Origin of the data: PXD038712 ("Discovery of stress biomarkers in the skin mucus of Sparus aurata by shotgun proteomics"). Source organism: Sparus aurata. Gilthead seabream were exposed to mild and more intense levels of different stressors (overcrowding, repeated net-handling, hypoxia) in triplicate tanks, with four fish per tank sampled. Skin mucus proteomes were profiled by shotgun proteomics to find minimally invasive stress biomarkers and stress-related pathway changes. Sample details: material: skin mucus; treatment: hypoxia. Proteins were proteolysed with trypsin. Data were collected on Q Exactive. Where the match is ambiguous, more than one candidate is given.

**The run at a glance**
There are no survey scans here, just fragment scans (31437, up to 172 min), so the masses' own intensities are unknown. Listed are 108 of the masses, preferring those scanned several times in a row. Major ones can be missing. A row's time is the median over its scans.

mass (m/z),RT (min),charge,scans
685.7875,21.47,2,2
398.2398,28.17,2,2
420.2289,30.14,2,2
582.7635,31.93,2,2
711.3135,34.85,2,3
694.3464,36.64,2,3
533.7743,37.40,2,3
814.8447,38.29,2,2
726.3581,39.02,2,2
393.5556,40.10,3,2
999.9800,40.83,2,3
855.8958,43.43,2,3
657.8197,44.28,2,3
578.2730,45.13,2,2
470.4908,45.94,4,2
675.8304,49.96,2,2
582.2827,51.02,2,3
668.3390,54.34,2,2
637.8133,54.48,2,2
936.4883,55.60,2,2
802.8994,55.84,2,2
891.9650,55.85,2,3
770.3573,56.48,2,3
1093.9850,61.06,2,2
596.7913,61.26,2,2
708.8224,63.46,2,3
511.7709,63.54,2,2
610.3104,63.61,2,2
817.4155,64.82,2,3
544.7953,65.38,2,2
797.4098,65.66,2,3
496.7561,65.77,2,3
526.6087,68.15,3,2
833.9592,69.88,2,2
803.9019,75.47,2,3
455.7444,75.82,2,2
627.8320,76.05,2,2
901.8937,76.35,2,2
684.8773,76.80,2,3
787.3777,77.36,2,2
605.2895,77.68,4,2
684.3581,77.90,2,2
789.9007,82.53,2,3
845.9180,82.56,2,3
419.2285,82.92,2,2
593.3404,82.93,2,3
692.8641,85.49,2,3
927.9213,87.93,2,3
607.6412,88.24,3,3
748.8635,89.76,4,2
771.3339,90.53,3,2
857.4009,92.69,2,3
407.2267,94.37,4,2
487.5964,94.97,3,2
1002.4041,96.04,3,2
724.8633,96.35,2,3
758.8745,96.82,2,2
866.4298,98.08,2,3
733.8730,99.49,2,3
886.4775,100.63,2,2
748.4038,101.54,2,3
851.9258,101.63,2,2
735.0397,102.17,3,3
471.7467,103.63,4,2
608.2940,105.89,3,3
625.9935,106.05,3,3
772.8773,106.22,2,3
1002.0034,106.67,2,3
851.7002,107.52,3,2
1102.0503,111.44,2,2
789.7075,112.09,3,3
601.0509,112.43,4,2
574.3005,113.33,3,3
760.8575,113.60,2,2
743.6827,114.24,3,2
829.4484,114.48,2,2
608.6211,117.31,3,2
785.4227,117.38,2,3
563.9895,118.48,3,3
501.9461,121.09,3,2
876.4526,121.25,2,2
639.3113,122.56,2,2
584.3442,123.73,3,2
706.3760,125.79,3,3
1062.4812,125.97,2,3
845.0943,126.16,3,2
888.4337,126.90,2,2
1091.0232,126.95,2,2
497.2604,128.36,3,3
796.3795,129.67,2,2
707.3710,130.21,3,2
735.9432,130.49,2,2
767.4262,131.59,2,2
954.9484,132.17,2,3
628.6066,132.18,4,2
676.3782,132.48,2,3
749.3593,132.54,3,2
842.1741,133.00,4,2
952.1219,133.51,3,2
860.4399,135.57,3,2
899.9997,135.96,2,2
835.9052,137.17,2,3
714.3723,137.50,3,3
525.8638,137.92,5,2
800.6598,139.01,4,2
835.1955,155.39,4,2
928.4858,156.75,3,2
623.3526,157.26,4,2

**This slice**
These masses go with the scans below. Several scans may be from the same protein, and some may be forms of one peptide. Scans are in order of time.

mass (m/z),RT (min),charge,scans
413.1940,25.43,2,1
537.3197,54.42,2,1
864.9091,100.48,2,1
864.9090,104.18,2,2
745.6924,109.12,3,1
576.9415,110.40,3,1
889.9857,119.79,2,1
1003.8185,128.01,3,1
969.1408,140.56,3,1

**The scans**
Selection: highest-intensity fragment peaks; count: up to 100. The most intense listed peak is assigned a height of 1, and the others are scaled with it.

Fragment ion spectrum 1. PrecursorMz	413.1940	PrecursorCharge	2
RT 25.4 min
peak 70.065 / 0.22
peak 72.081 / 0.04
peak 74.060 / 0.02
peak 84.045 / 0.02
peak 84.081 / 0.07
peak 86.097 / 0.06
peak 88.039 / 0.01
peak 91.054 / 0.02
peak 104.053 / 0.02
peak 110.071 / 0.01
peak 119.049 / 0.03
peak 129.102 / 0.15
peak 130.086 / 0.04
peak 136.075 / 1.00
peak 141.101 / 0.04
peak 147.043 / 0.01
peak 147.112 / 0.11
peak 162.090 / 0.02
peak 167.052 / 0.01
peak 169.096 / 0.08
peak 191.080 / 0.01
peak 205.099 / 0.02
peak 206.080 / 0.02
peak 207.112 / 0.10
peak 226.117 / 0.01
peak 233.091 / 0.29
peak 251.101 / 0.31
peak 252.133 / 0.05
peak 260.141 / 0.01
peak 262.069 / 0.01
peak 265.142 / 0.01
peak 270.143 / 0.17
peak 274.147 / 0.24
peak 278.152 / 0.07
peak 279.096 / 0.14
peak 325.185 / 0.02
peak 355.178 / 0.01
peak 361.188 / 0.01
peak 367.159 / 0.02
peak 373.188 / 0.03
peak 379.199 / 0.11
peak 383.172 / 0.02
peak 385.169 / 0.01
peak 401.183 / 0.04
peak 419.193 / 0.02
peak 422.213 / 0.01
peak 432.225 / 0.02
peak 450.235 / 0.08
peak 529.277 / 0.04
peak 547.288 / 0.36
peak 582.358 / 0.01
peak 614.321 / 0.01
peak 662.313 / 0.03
Suggested sequence: YDPATMK 0.99
From: Glyceraldehyde-3-phosphate dehydrogenase (GAPDHS, A0A671WFH9)
Matched peaks: immonium P = 70.065, immonium T = 74.060, immonium K-NH3 = 84.081, immonium D = 88.039, immonium M = 104.053, y1-H2O = 129.102, y1-NH3 = 130.086, immonium Y = 136.075, int PA-CO = 141.101, y1 = 147.112, int PA = 169.096, a2 = 251.101, int PAT-H2O = 252.133, y2-H2O = 260.141, y5-H2O++ = 265.142, int PAT = 270.143, y5++ = 274.147, y2 = 278.152, b2 = 279.096, y3-H2O = 361.188, y3 = 379.199, int DPAT = 385.169, int PATM = 401.183, y4-H2O = 432.225, y4 = 450.235, y5-H2O = 529.277, y5 = 547.288, y6 = 662.313

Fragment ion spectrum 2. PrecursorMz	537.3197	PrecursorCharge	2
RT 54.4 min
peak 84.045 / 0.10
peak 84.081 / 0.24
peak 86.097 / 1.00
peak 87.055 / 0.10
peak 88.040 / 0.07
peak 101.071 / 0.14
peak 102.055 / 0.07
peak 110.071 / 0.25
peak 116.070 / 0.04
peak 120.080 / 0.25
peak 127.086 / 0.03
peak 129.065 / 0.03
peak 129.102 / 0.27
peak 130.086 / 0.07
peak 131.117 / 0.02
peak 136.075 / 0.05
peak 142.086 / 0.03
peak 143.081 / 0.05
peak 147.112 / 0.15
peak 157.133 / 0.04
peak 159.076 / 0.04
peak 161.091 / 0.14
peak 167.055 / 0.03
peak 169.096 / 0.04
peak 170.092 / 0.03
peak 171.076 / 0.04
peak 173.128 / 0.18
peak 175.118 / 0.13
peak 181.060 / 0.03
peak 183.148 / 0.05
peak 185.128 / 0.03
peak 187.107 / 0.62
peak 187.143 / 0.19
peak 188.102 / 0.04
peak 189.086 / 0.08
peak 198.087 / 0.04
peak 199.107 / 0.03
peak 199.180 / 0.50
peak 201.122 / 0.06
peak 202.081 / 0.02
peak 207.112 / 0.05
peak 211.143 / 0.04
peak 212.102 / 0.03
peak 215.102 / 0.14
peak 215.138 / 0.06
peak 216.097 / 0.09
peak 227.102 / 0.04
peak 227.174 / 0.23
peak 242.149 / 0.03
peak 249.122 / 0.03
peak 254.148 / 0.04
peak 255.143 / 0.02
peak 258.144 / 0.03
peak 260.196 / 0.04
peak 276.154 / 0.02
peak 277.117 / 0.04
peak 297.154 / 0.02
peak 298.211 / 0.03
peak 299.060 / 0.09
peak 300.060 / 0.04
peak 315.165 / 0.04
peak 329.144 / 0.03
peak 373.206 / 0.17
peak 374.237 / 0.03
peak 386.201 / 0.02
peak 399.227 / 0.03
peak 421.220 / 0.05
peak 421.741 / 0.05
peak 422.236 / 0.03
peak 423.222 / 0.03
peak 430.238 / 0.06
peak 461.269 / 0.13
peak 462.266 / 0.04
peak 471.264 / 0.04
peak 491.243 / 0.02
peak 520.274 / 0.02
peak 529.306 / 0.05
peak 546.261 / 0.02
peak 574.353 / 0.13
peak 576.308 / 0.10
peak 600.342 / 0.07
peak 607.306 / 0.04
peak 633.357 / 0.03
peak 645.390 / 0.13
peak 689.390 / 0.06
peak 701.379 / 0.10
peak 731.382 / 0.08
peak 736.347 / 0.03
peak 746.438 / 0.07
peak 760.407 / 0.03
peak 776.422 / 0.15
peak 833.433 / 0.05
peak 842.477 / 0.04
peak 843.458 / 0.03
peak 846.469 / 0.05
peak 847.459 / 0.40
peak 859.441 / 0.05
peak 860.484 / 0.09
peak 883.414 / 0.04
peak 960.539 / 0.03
Suggested sequence: LLASINSTVR 0.95
From: DNA damage-binding protein 1 (DDB1, A0A671TT62)
Matched peaks: immonium L/I = 86.097, immonium N = 87.055, y1 = 175.118, a2 = 199.180, b2 = 227.174, int SIN-H2O = 297.154, b3 = 298.211, int SIN = 315.165, int ASIN = 386.201, y4 = 462.266, y5 = 576.308, y6 = 689.390, y7 = 776.422, y8 = 847.459, y9 = 960.539
Probable co-eluting peptide: DVNTAISNIK [z=2] - y1 = 147.112, b2 = 215.102, y2 = 260.196, b3 = 329.144, y3 = 374.237, y4 = 461.269, y5 = 574.353, y6 = 645.390, y7 = 746.438, y8 = 860.484

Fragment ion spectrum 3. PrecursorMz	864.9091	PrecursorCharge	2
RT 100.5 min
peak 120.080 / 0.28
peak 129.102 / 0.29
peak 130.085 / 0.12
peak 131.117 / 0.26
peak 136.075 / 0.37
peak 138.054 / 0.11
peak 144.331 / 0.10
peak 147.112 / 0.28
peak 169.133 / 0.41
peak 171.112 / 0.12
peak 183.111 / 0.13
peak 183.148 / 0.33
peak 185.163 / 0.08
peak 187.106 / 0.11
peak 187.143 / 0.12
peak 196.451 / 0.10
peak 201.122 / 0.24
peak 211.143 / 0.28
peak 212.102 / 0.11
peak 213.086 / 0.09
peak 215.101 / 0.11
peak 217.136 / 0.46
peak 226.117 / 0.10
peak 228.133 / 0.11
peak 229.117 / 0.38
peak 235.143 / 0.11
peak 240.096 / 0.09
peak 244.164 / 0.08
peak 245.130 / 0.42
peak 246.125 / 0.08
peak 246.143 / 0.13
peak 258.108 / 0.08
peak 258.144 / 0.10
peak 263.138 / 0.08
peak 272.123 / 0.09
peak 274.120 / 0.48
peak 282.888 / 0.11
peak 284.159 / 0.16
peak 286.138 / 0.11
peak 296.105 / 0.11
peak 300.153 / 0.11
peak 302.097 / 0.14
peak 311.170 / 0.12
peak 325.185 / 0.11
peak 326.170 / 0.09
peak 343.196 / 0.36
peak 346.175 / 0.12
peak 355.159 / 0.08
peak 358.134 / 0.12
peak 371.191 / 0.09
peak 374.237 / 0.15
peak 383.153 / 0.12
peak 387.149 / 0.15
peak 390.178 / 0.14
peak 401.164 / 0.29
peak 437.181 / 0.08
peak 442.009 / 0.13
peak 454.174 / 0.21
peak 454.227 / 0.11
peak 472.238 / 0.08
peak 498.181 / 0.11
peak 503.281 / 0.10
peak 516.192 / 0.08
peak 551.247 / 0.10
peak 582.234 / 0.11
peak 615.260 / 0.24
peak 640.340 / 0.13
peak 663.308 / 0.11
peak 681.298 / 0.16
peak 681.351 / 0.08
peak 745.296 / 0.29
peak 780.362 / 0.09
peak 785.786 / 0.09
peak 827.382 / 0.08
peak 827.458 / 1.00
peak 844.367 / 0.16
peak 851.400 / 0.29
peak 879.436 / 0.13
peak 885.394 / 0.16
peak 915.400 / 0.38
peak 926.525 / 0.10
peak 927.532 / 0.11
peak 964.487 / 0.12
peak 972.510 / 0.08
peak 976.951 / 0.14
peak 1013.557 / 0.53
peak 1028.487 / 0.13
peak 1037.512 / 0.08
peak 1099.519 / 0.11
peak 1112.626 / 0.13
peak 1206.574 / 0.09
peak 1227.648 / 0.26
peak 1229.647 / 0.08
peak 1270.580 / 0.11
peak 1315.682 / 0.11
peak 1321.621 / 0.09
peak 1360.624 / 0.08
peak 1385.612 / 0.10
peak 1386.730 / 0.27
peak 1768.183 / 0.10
Suggested sequence: LMVDGNAIAVYQC(+57.02)M(+15.99)K 0.99
From: Glyceraldehyde-3-phosphate dehydrogenase (GAPDHS, A0A671WFH9)
Matched peaks: y1-H2O = 129.102, y1-NH3 = 130.085, immonium Y = 136.075, y1 = 147.112, a2 = 217.136, b2 = 245.130, y3-CH4SO = 390.178, y3 = 454.174, y4 = 582.234, y5-CH4SO = 681.298, y5 = 745.296, y6-CH4SO = 780.362, y6 = 844.367, y7-CH4SO = 851.400, y7 = 915.400, y8-CH4SO = 964.487, y8 = 1028.487, y9 = 1099.519, y11 = 1270.580, y12-CH4SO = 1321.621, y12 = 1385.612

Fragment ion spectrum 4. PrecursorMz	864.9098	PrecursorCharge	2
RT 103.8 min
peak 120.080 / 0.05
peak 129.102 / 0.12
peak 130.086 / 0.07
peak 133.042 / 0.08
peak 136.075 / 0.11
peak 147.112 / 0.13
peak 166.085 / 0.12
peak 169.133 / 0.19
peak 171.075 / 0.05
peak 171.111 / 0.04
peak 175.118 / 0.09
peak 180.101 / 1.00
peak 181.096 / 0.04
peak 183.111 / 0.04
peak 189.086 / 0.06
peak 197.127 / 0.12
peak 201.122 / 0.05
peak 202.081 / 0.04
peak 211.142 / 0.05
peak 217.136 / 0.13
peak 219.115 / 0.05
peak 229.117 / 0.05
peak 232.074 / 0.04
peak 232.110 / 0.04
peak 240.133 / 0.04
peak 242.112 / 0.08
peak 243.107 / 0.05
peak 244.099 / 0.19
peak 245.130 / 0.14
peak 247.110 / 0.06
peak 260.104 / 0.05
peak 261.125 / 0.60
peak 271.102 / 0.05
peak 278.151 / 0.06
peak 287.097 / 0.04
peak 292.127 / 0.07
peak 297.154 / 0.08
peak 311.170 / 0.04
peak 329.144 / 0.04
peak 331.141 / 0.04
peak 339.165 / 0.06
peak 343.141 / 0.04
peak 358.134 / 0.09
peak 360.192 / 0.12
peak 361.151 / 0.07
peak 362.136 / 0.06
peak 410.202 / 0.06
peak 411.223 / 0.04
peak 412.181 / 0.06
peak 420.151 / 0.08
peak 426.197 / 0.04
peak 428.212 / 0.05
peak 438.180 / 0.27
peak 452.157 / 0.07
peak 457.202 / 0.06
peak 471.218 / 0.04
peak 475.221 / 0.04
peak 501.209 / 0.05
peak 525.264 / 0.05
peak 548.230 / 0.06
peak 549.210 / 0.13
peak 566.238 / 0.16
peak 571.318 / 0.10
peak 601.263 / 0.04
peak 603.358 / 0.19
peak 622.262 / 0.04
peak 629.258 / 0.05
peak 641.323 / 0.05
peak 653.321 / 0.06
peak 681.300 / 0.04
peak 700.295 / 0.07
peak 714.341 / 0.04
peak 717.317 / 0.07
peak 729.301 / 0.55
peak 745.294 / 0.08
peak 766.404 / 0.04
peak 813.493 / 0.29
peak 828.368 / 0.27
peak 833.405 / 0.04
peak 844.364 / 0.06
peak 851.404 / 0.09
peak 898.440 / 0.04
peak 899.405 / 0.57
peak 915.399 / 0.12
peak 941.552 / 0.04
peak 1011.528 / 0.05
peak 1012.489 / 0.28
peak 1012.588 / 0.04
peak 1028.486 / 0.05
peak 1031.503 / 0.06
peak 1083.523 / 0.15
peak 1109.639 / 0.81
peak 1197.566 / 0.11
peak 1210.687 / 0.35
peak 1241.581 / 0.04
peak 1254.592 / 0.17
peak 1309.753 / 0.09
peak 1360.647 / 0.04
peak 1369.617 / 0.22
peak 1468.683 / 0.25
Suggested sequence: LM(+15.99)VDGNAIAVYQC(+57.02)MK 0.99
From: Glyceraldehyde-3-phosphate dehydrogenase (GAPDHS, A0A671WFH9)
Matched peaks: y1-H2O = 129.102, y1-NH3 = 130.086, immonium C(cam) = 133.042, immonium Y = 136.075, y1 = 147.112, b2-CH4SO = 197.127, int GNA = 243.107, b2 = 261.125, y2 = 278.151, int DGN = 287.097, int DGNA = 358.134, b3 = 360.192, int M(+15.99)VD = 362.136, b4-CH4SO = 411.223, y3 = 438.180, int YQC(+57.02) = 452.157, b4 = 475.221, y4-H2O = 548.230, y4-NH3 = 549.210, y4 = 566.238, b6-NH3 = 629.258, b7-CH4SO = 653.321, b7-NH3 = 700.295, b7 = 717.317, y5 = 729.301, b8-CH4SO = 766.404, y6 = 828.368, y7 = 899.405, y8 = 1012.489, y9 = 1083.523, y10 = 1197.566, y11 = 1254.592, y12 = 1369.617, y13 = 1468.683

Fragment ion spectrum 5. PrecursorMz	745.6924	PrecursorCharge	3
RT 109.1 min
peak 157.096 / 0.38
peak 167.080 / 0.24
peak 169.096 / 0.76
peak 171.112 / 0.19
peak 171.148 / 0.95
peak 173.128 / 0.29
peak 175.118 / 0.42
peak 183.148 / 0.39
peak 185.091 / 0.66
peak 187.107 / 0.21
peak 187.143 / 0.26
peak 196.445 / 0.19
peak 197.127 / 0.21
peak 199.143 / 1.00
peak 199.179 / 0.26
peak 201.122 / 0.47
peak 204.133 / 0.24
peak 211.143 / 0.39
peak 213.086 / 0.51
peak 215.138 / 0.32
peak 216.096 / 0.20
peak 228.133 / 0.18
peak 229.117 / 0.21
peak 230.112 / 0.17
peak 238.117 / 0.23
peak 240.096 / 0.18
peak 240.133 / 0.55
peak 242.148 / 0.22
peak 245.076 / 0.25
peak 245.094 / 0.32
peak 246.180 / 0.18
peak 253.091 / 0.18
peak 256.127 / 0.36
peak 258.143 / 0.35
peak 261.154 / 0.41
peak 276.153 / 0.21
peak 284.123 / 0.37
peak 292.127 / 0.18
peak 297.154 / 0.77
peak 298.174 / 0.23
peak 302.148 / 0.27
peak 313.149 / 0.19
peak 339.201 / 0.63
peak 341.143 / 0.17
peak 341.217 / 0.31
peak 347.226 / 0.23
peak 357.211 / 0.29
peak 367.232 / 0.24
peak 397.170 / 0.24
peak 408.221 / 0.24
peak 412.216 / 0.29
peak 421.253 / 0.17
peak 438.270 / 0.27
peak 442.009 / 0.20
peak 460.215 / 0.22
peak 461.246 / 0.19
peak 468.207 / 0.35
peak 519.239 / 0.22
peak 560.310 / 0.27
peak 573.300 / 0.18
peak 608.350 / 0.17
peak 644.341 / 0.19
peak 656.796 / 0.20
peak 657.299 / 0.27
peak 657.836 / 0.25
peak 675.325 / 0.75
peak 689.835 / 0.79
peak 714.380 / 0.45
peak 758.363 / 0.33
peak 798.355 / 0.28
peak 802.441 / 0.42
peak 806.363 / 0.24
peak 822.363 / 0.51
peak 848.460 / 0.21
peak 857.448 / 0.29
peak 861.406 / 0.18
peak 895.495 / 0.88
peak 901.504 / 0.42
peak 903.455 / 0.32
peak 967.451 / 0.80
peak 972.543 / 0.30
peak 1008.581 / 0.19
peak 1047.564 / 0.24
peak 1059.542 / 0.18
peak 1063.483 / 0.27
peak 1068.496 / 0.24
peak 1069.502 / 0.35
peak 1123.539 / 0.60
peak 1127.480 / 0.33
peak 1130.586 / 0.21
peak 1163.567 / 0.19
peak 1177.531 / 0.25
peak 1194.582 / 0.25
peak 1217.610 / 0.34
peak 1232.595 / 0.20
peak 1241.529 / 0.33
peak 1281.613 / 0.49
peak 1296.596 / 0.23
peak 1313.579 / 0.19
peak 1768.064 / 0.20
Suggested sequence: VVVSAPSPDAPM(+15.99)FVM(+15.99)GVNEEK 0.90
From: Glyceraldehyde-3-phosphate dehydrogenase (GAPDHS, A0A671WFH9)
Matched peaks: a2 = 171.148, b2 = 199.143, y2-H2O = 258.143, y2 = 276.153, b4-H2O = 367.232, b5-H2O = 438.270, y4 = 519.239, y11++ = 656.796, y11++ isotope = 657.299, y6 = 675.325, y7-CH4SO = 758.363, y14++ = 798.355, y7 = 822.363, y9 = 1068.496
Probable co-eluting peptide: LPSAGVGDM(+15.99)VMATVK [z=2] - b2 = 211.143, y2 = 246.180, b3 = 298.174, y3 = 347.226, y9 = 967.451, y11 = 1123.539, y12 = 1194.582, y13 = 1281.613

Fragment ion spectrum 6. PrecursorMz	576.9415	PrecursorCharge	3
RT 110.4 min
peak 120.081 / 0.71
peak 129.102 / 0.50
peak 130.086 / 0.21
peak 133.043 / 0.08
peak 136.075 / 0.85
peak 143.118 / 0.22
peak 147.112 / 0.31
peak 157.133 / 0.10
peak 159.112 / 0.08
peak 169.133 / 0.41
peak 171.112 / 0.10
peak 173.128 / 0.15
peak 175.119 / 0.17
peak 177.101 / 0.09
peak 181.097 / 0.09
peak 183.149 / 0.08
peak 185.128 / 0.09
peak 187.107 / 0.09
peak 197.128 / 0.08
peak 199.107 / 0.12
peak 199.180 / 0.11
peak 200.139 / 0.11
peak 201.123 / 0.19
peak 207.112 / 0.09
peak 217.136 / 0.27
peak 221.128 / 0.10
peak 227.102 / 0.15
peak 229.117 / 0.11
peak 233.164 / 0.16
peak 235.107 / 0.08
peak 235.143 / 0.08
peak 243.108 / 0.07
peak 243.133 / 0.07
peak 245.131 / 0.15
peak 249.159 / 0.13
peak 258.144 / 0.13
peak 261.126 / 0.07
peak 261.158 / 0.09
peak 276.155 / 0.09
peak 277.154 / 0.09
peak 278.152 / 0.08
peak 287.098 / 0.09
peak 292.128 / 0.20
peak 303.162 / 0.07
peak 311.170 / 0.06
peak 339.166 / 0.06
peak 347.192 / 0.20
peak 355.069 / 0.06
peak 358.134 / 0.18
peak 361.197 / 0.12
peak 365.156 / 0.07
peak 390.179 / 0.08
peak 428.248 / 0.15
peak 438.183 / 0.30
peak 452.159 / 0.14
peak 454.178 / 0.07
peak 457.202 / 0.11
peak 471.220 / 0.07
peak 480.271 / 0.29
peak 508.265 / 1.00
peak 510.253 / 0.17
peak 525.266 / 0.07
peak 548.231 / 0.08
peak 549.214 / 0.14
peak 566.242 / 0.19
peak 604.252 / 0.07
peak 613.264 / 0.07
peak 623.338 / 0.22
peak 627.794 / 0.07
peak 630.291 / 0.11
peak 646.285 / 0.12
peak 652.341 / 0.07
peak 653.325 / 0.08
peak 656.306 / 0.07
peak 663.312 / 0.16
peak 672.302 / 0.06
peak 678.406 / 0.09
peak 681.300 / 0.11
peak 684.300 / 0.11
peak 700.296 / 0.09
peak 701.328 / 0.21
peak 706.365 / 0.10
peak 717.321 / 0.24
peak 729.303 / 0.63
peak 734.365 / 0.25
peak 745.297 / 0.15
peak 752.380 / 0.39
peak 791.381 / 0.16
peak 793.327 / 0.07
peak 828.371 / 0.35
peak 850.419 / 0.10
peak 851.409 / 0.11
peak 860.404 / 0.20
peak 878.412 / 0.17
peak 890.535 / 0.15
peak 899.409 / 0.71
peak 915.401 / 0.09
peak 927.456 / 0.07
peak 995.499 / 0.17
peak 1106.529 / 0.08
Same neutral mass as scan 4, at another charge, but 7 min later. The peaks in common include scan 4's b7, y1, y2, y3, y4, y5, y6 and y7.
Suggested sequence: LM(+15.99)VDGNAIAVYQC(+57.02)MK 0.99
From: Glyceraldehyde-3-phosphate dehydrogenase (GAPDHS, A0A671WFH9)
Matched peaks: y1-H2O = 129.102, y1-NH3 = 130.086, immonium C(cam) = 133.043, immonium Y = 136.075, y1 = 147.112, b2-CH4SO = 197.128, int GNA = 243.108, b2 = 261.126, y2 = 278.152, int DGN = 287.098, int DGNA = 358.134, y5++ = 365.156, y3 = 438.183, int YQC(+57.02) = 452.159, y4-H2O = 548.231, y4-NH3 = 549.214, y4 = 566.242, y11++ = 627.794, b6 = 646.285, b7-CH4SO = 653.325, b7-NH3 = 700.296, b7 = 717.321, y5 = 729.303, y6 = 828.371, y7 = 899.409

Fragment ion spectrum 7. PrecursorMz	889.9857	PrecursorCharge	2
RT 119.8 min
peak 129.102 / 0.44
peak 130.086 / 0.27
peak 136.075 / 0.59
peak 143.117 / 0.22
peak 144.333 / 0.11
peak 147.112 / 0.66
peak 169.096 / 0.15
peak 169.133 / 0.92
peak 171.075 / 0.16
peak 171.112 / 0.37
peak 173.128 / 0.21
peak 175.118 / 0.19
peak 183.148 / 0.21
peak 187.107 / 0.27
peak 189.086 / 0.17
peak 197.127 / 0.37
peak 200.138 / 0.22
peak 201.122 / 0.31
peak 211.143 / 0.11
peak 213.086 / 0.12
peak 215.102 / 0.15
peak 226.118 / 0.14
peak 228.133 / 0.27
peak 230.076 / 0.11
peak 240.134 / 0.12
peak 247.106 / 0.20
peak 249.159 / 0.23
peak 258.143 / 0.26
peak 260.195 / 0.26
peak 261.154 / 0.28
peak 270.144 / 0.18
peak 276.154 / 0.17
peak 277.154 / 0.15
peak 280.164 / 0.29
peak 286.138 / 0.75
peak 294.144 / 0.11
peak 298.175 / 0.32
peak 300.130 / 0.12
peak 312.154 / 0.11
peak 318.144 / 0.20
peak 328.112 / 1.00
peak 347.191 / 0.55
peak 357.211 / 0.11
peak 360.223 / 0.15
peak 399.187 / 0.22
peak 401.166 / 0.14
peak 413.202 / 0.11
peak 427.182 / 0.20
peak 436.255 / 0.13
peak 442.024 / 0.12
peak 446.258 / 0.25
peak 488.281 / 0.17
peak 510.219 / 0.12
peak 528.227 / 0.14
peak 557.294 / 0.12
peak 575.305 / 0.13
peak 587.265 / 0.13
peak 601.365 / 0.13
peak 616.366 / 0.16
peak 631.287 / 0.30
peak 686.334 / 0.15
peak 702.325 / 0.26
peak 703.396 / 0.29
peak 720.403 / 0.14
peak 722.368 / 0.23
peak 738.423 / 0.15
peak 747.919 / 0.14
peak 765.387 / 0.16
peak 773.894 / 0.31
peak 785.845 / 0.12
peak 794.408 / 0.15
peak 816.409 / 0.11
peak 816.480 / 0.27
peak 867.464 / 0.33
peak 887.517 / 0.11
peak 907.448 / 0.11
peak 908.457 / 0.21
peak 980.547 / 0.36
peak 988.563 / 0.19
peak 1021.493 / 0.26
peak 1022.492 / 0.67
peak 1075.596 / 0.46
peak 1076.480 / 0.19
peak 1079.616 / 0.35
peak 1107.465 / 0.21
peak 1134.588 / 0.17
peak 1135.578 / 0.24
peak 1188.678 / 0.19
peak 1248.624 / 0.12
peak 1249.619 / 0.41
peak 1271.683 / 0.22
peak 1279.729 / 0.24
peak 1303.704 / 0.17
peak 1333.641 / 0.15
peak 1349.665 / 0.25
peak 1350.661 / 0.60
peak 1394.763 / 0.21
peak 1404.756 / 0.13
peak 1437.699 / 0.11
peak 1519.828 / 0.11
Suggested sequence: DLGDLPPPSALSLQTVR 0.75
From: Nuclear receptor coactivator 1 (ncoa1, A0A671V4F1), if the peptide is right
Matched peaks: y1 = 175.118, a2 = 201.122, a3 = 258.143, b3 = 286.138, b4 = 401.166, y5 = 616.366, y6 = 703.396, y14-H2O++ = 738.423, y7 = 816.480, y8 = 887.517, b14 = 1404.756

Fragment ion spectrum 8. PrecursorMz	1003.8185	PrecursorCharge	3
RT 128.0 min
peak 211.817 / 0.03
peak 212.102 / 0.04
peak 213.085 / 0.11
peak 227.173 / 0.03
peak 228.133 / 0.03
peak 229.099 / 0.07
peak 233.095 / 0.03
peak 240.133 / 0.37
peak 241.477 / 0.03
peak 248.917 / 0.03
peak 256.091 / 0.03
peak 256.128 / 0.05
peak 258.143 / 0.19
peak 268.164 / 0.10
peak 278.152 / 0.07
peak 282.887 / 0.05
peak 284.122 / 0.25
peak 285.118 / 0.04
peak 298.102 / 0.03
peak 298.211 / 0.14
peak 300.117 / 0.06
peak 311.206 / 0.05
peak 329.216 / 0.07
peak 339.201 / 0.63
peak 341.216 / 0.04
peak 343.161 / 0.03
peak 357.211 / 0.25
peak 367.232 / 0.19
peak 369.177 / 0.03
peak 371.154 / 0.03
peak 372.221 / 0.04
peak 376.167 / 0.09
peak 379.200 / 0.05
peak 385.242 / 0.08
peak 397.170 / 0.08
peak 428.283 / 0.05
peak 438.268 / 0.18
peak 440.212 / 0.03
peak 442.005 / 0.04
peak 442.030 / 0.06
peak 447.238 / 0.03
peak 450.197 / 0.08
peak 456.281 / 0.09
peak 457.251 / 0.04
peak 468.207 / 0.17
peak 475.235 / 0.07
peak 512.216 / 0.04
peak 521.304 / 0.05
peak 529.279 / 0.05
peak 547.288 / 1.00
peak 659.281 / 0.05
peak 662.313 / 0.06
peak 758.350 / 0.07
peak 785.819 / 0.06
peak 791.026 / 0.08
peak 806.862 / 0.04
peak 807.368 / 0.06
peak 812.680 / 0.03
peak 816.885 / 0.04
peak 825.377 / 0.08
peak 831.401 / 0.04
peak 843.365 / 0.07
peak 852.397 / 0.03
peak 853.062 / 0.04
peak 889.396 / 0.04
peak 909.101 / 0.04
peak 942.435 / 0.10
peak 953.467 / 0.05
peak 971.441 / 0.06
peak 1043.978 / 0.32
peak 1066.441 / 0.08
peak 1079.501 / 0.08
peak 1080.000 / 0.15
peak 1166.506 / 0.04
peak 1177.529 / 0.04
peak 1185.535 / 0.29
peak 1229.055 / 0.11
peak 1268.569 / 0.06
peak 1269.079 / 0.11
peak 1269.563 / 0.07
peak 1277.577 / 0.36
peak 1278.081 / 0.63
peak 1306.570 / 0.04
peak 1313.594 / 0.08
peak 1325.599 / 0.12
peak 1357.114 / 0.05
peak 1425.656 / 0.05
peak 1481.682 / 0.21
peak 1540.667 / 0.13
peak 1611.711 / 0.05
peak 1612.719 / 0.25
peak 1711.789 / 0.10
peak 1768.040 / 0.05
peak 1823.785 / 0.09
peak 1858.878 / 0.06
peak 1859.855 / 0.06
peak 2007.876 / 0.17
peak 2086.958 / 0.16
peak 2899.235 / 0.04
Compared with scan 1, this peptide measures about 2184.06 Da heavier. Shared peaks include scan 1's y2, y3, y5 and y6.
Suggested sequence: VVVSAPSPDAPMFVMGVNEEKYDPATMK 0.99
From: Glyceraldehyde-3-phosphate dehydrogenase (GAPDHS, A0A671WFH9)
Matched peaks: int PD = 213.085, int PM = 229.099, int TM = 233.095, int EK-H2O = 240.133, int SAP = 256.128, int EK = 258.143, y2 = 278.152, int PDA = 284.122, b3 = 298.211, int SPD = 300.117, int VNE = 343.161, int VVSA = 357.211, b4-H2O = 367.232, int SPDA = 371.154, int PMF = 376.167, y3 = 379.200, b4 = 385.242, int PSPD = 397.170, a5 = 428.283, b5-H2O = 438.268, b5 = 456.281, int PSPDA = 468.207, int PMFV = 475.235, int PDAPM = 512.216, y5-H2O = 529.279, y5 = 547.288, int PDAPMF = 659.281, y6 = 662.313, y14++ = 806.862, y7-H2O = 807.368, y7 = 825.377, y8 = 953.467, y18++ = 1043.978, y19++ = 1079.501, y19++ isotope = 1080.000, y21++ = 1185.535, y22++ = 1229.055, y23-H2O++ = 1268.569, y23-NH3++ = 1269.079, y23++ = 1277.577, y23++ isotope = 1278.081, y11 = 1325.599, y13 = 1481.682, y14 = 1612.719, y15 = 1711.789, y16 = 1858.878, y18 = 2086.958

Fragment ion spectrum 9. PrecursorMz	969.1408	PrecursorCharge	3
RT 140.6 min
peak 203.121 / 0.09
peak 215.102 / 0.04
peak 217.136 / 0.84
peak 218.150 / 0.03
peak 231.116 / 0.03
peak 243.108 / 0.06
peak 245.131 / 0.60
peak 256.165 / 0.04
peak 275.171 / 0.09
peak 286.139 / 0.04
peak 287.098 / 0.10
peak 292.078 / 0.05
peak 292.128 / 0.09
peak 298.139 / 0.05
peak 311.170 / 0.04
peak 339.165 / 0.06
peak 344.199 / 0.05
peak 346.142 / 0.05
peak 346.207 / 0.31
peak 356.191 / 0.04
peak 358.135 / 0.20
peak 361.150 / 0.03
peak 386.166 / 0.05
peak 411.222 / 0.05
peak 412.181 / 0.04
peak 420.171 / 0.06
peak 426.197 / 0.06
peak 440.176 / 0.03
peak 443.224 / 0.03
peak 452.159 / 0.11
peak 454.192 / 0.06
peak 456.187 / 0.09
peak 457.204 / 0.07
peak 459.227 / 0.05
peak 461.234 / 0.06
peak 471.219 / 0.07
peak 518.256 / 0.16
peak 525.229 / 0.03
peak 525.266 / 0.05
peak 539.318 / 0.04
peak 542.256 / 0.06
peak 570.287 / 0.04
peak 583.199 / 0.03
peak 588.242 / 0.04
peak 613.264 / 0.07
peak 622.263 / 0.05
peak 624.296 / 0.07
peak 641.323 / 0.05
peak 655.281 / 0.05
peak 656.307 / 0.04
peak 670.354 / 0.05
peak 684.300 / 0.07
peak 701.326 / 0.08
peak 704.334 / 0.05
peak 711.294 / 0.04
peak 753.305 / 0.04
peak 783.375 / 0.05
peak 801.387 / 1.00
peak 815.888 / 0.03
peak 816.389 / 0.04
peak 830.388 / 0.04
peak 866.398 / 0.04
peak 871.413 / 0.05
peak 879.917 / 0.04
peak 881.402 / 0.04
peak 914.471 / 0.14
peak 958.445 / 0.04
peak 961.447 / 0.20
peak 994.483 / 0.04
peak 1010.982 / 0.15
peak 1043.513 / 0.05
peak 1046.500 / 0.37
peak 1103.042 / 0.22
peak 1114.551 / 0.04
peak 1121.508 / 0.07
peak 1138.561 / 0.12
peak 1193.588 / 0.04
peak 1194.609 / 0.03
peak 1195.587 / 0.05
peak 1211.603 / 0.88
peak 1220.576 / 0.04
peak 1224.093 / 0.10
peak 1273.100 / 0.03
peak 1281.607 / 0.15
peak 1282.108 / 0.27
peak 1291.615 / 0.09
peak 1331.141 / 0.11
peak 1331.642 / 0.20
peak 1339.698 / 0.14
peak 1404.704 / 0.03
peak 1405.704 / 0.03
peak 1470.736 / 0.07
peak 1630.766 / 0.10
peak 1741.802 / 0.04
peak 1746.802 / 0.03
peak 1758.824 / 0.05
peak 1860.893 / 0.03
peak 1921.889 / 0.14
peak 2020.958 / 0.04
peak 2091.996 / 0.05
Against scan 3, this peptide measures about 1176.60 Da heavier. The peaks in common include scan 3's b2. Moved by the same mass: scan 3's y3 to 1630.766 (y15 here), y4 to 1758.824 (y16 here), y5 to 1921.889 (y17 here), y6 to 2020.958 (y18 here), y7 to 2091.996 (y19 here).
Suggested sequence: LMVDGNAIAVYQC(+57.02)MKPAEIPWGDAGAK 0.99
From: Glyceraldehyde-3-phosphate dehydrogenase (GAPDHS, A0A671WFH9)
Matched peaks: int MV-CO = 203.121, int VD = 215.102, a2 = 217.136, y2 = 218.150, int MV = 231.116, int GNA = 243.108, b2 = 245.131, int AIA = 256.165, y3 = 275.171, int DGN = 287.098, int C(+57.02)M = 292.078, int YQ = 292.128, int PAE = 298.139, b3 = 344.199, int MVD = 346.142, y4 = 346.207, int GNAI = 356.191, int DGNA = 358.135, int VDGN = 386.166, int PAEI = 411.222, int C(+57.02)MK = 420.171, y5-H2O = 443.224, int YQC(+57.02) = 452.159, int PWGD = 456.187, b4 = 459.227, y5 = 461.234, y6 = 518.256, int YQC(+57.02)M = 583.199, b6-NH3 = 613.264, y13++ = 670.354, b7-NH3 = 684.300, b7 = 701.326, y7 = 704.334, y8-H2O = 783.375, y8 = 801.387, y15++ = 815.888, y15++ isotope = 816.389, y16++ = 879.917, y9 = 914.471, y17++ = 961.447, y18++ = 1010.982, y10 = 1043.513, y19++ = 1046.500, y20++ = 1103.042, y11 = 1114.551, y21++ = 1138.561, y12-H2O = 1193.588, y22++ = 1195.587, y12 = 1211.603, y23++ = 1224.093, y24-NH3++ = 1273.100, y24++ = 1281.607, y24++ isotope = 1282.108, y25++ = 1331.141, y25++ isotope = 1331.642, y13 = 1339.698, y14 = 1470.736, y15 = 1630.766, y16-NH3 = 1741.802, y16 = 1758.824, y17 = 1921.889, y18 = 2020.958, y19 = 2091.996

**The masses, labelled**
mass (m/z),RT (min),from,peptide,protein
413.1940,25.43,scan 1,YDPATMK,GAPDHS
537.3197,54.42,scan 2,LLASINSTVR,DDB1
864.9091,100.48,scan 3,LMVDGNAIAVYQC(+57.02)M(+15.99)K,GAPDHS
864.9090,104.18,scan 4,LM(+15.99)VDGNAIAVYQC(+57.02)MK,GAPDHS
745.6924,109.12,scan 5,VVVSAPSPDAPM(+15.99)FVM(+15.99)GVNEEK,GAPDHS
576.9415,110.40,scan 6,LM(+15.99)VDGNAIAVYQC(+57.02)MK,GAPDHS
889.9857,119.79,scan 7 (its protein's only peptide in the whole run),DLGDLPPPSALSLQTVR (uncertain),"ncoa1, if the peptide is right (rests on one peptide)"
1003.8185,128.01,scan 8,VVVSAPSPDAPMFVMGVNEEKYDPATMK,GAPDHS
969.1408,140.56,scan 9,LMVDGNAIAVYQC(+57.02)MKPAEIPWGDAGAK,GAPDHS

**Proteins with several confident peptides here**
- Scans 1, 3, 4, 5, 6, 8 and 9: 5 peptides of Glyceraldehyde-3-phosphate dehydrogenase (GAPDHS, A0A671WFH9). These scans cover residues 66-92 and 118-145 of its 335 residues.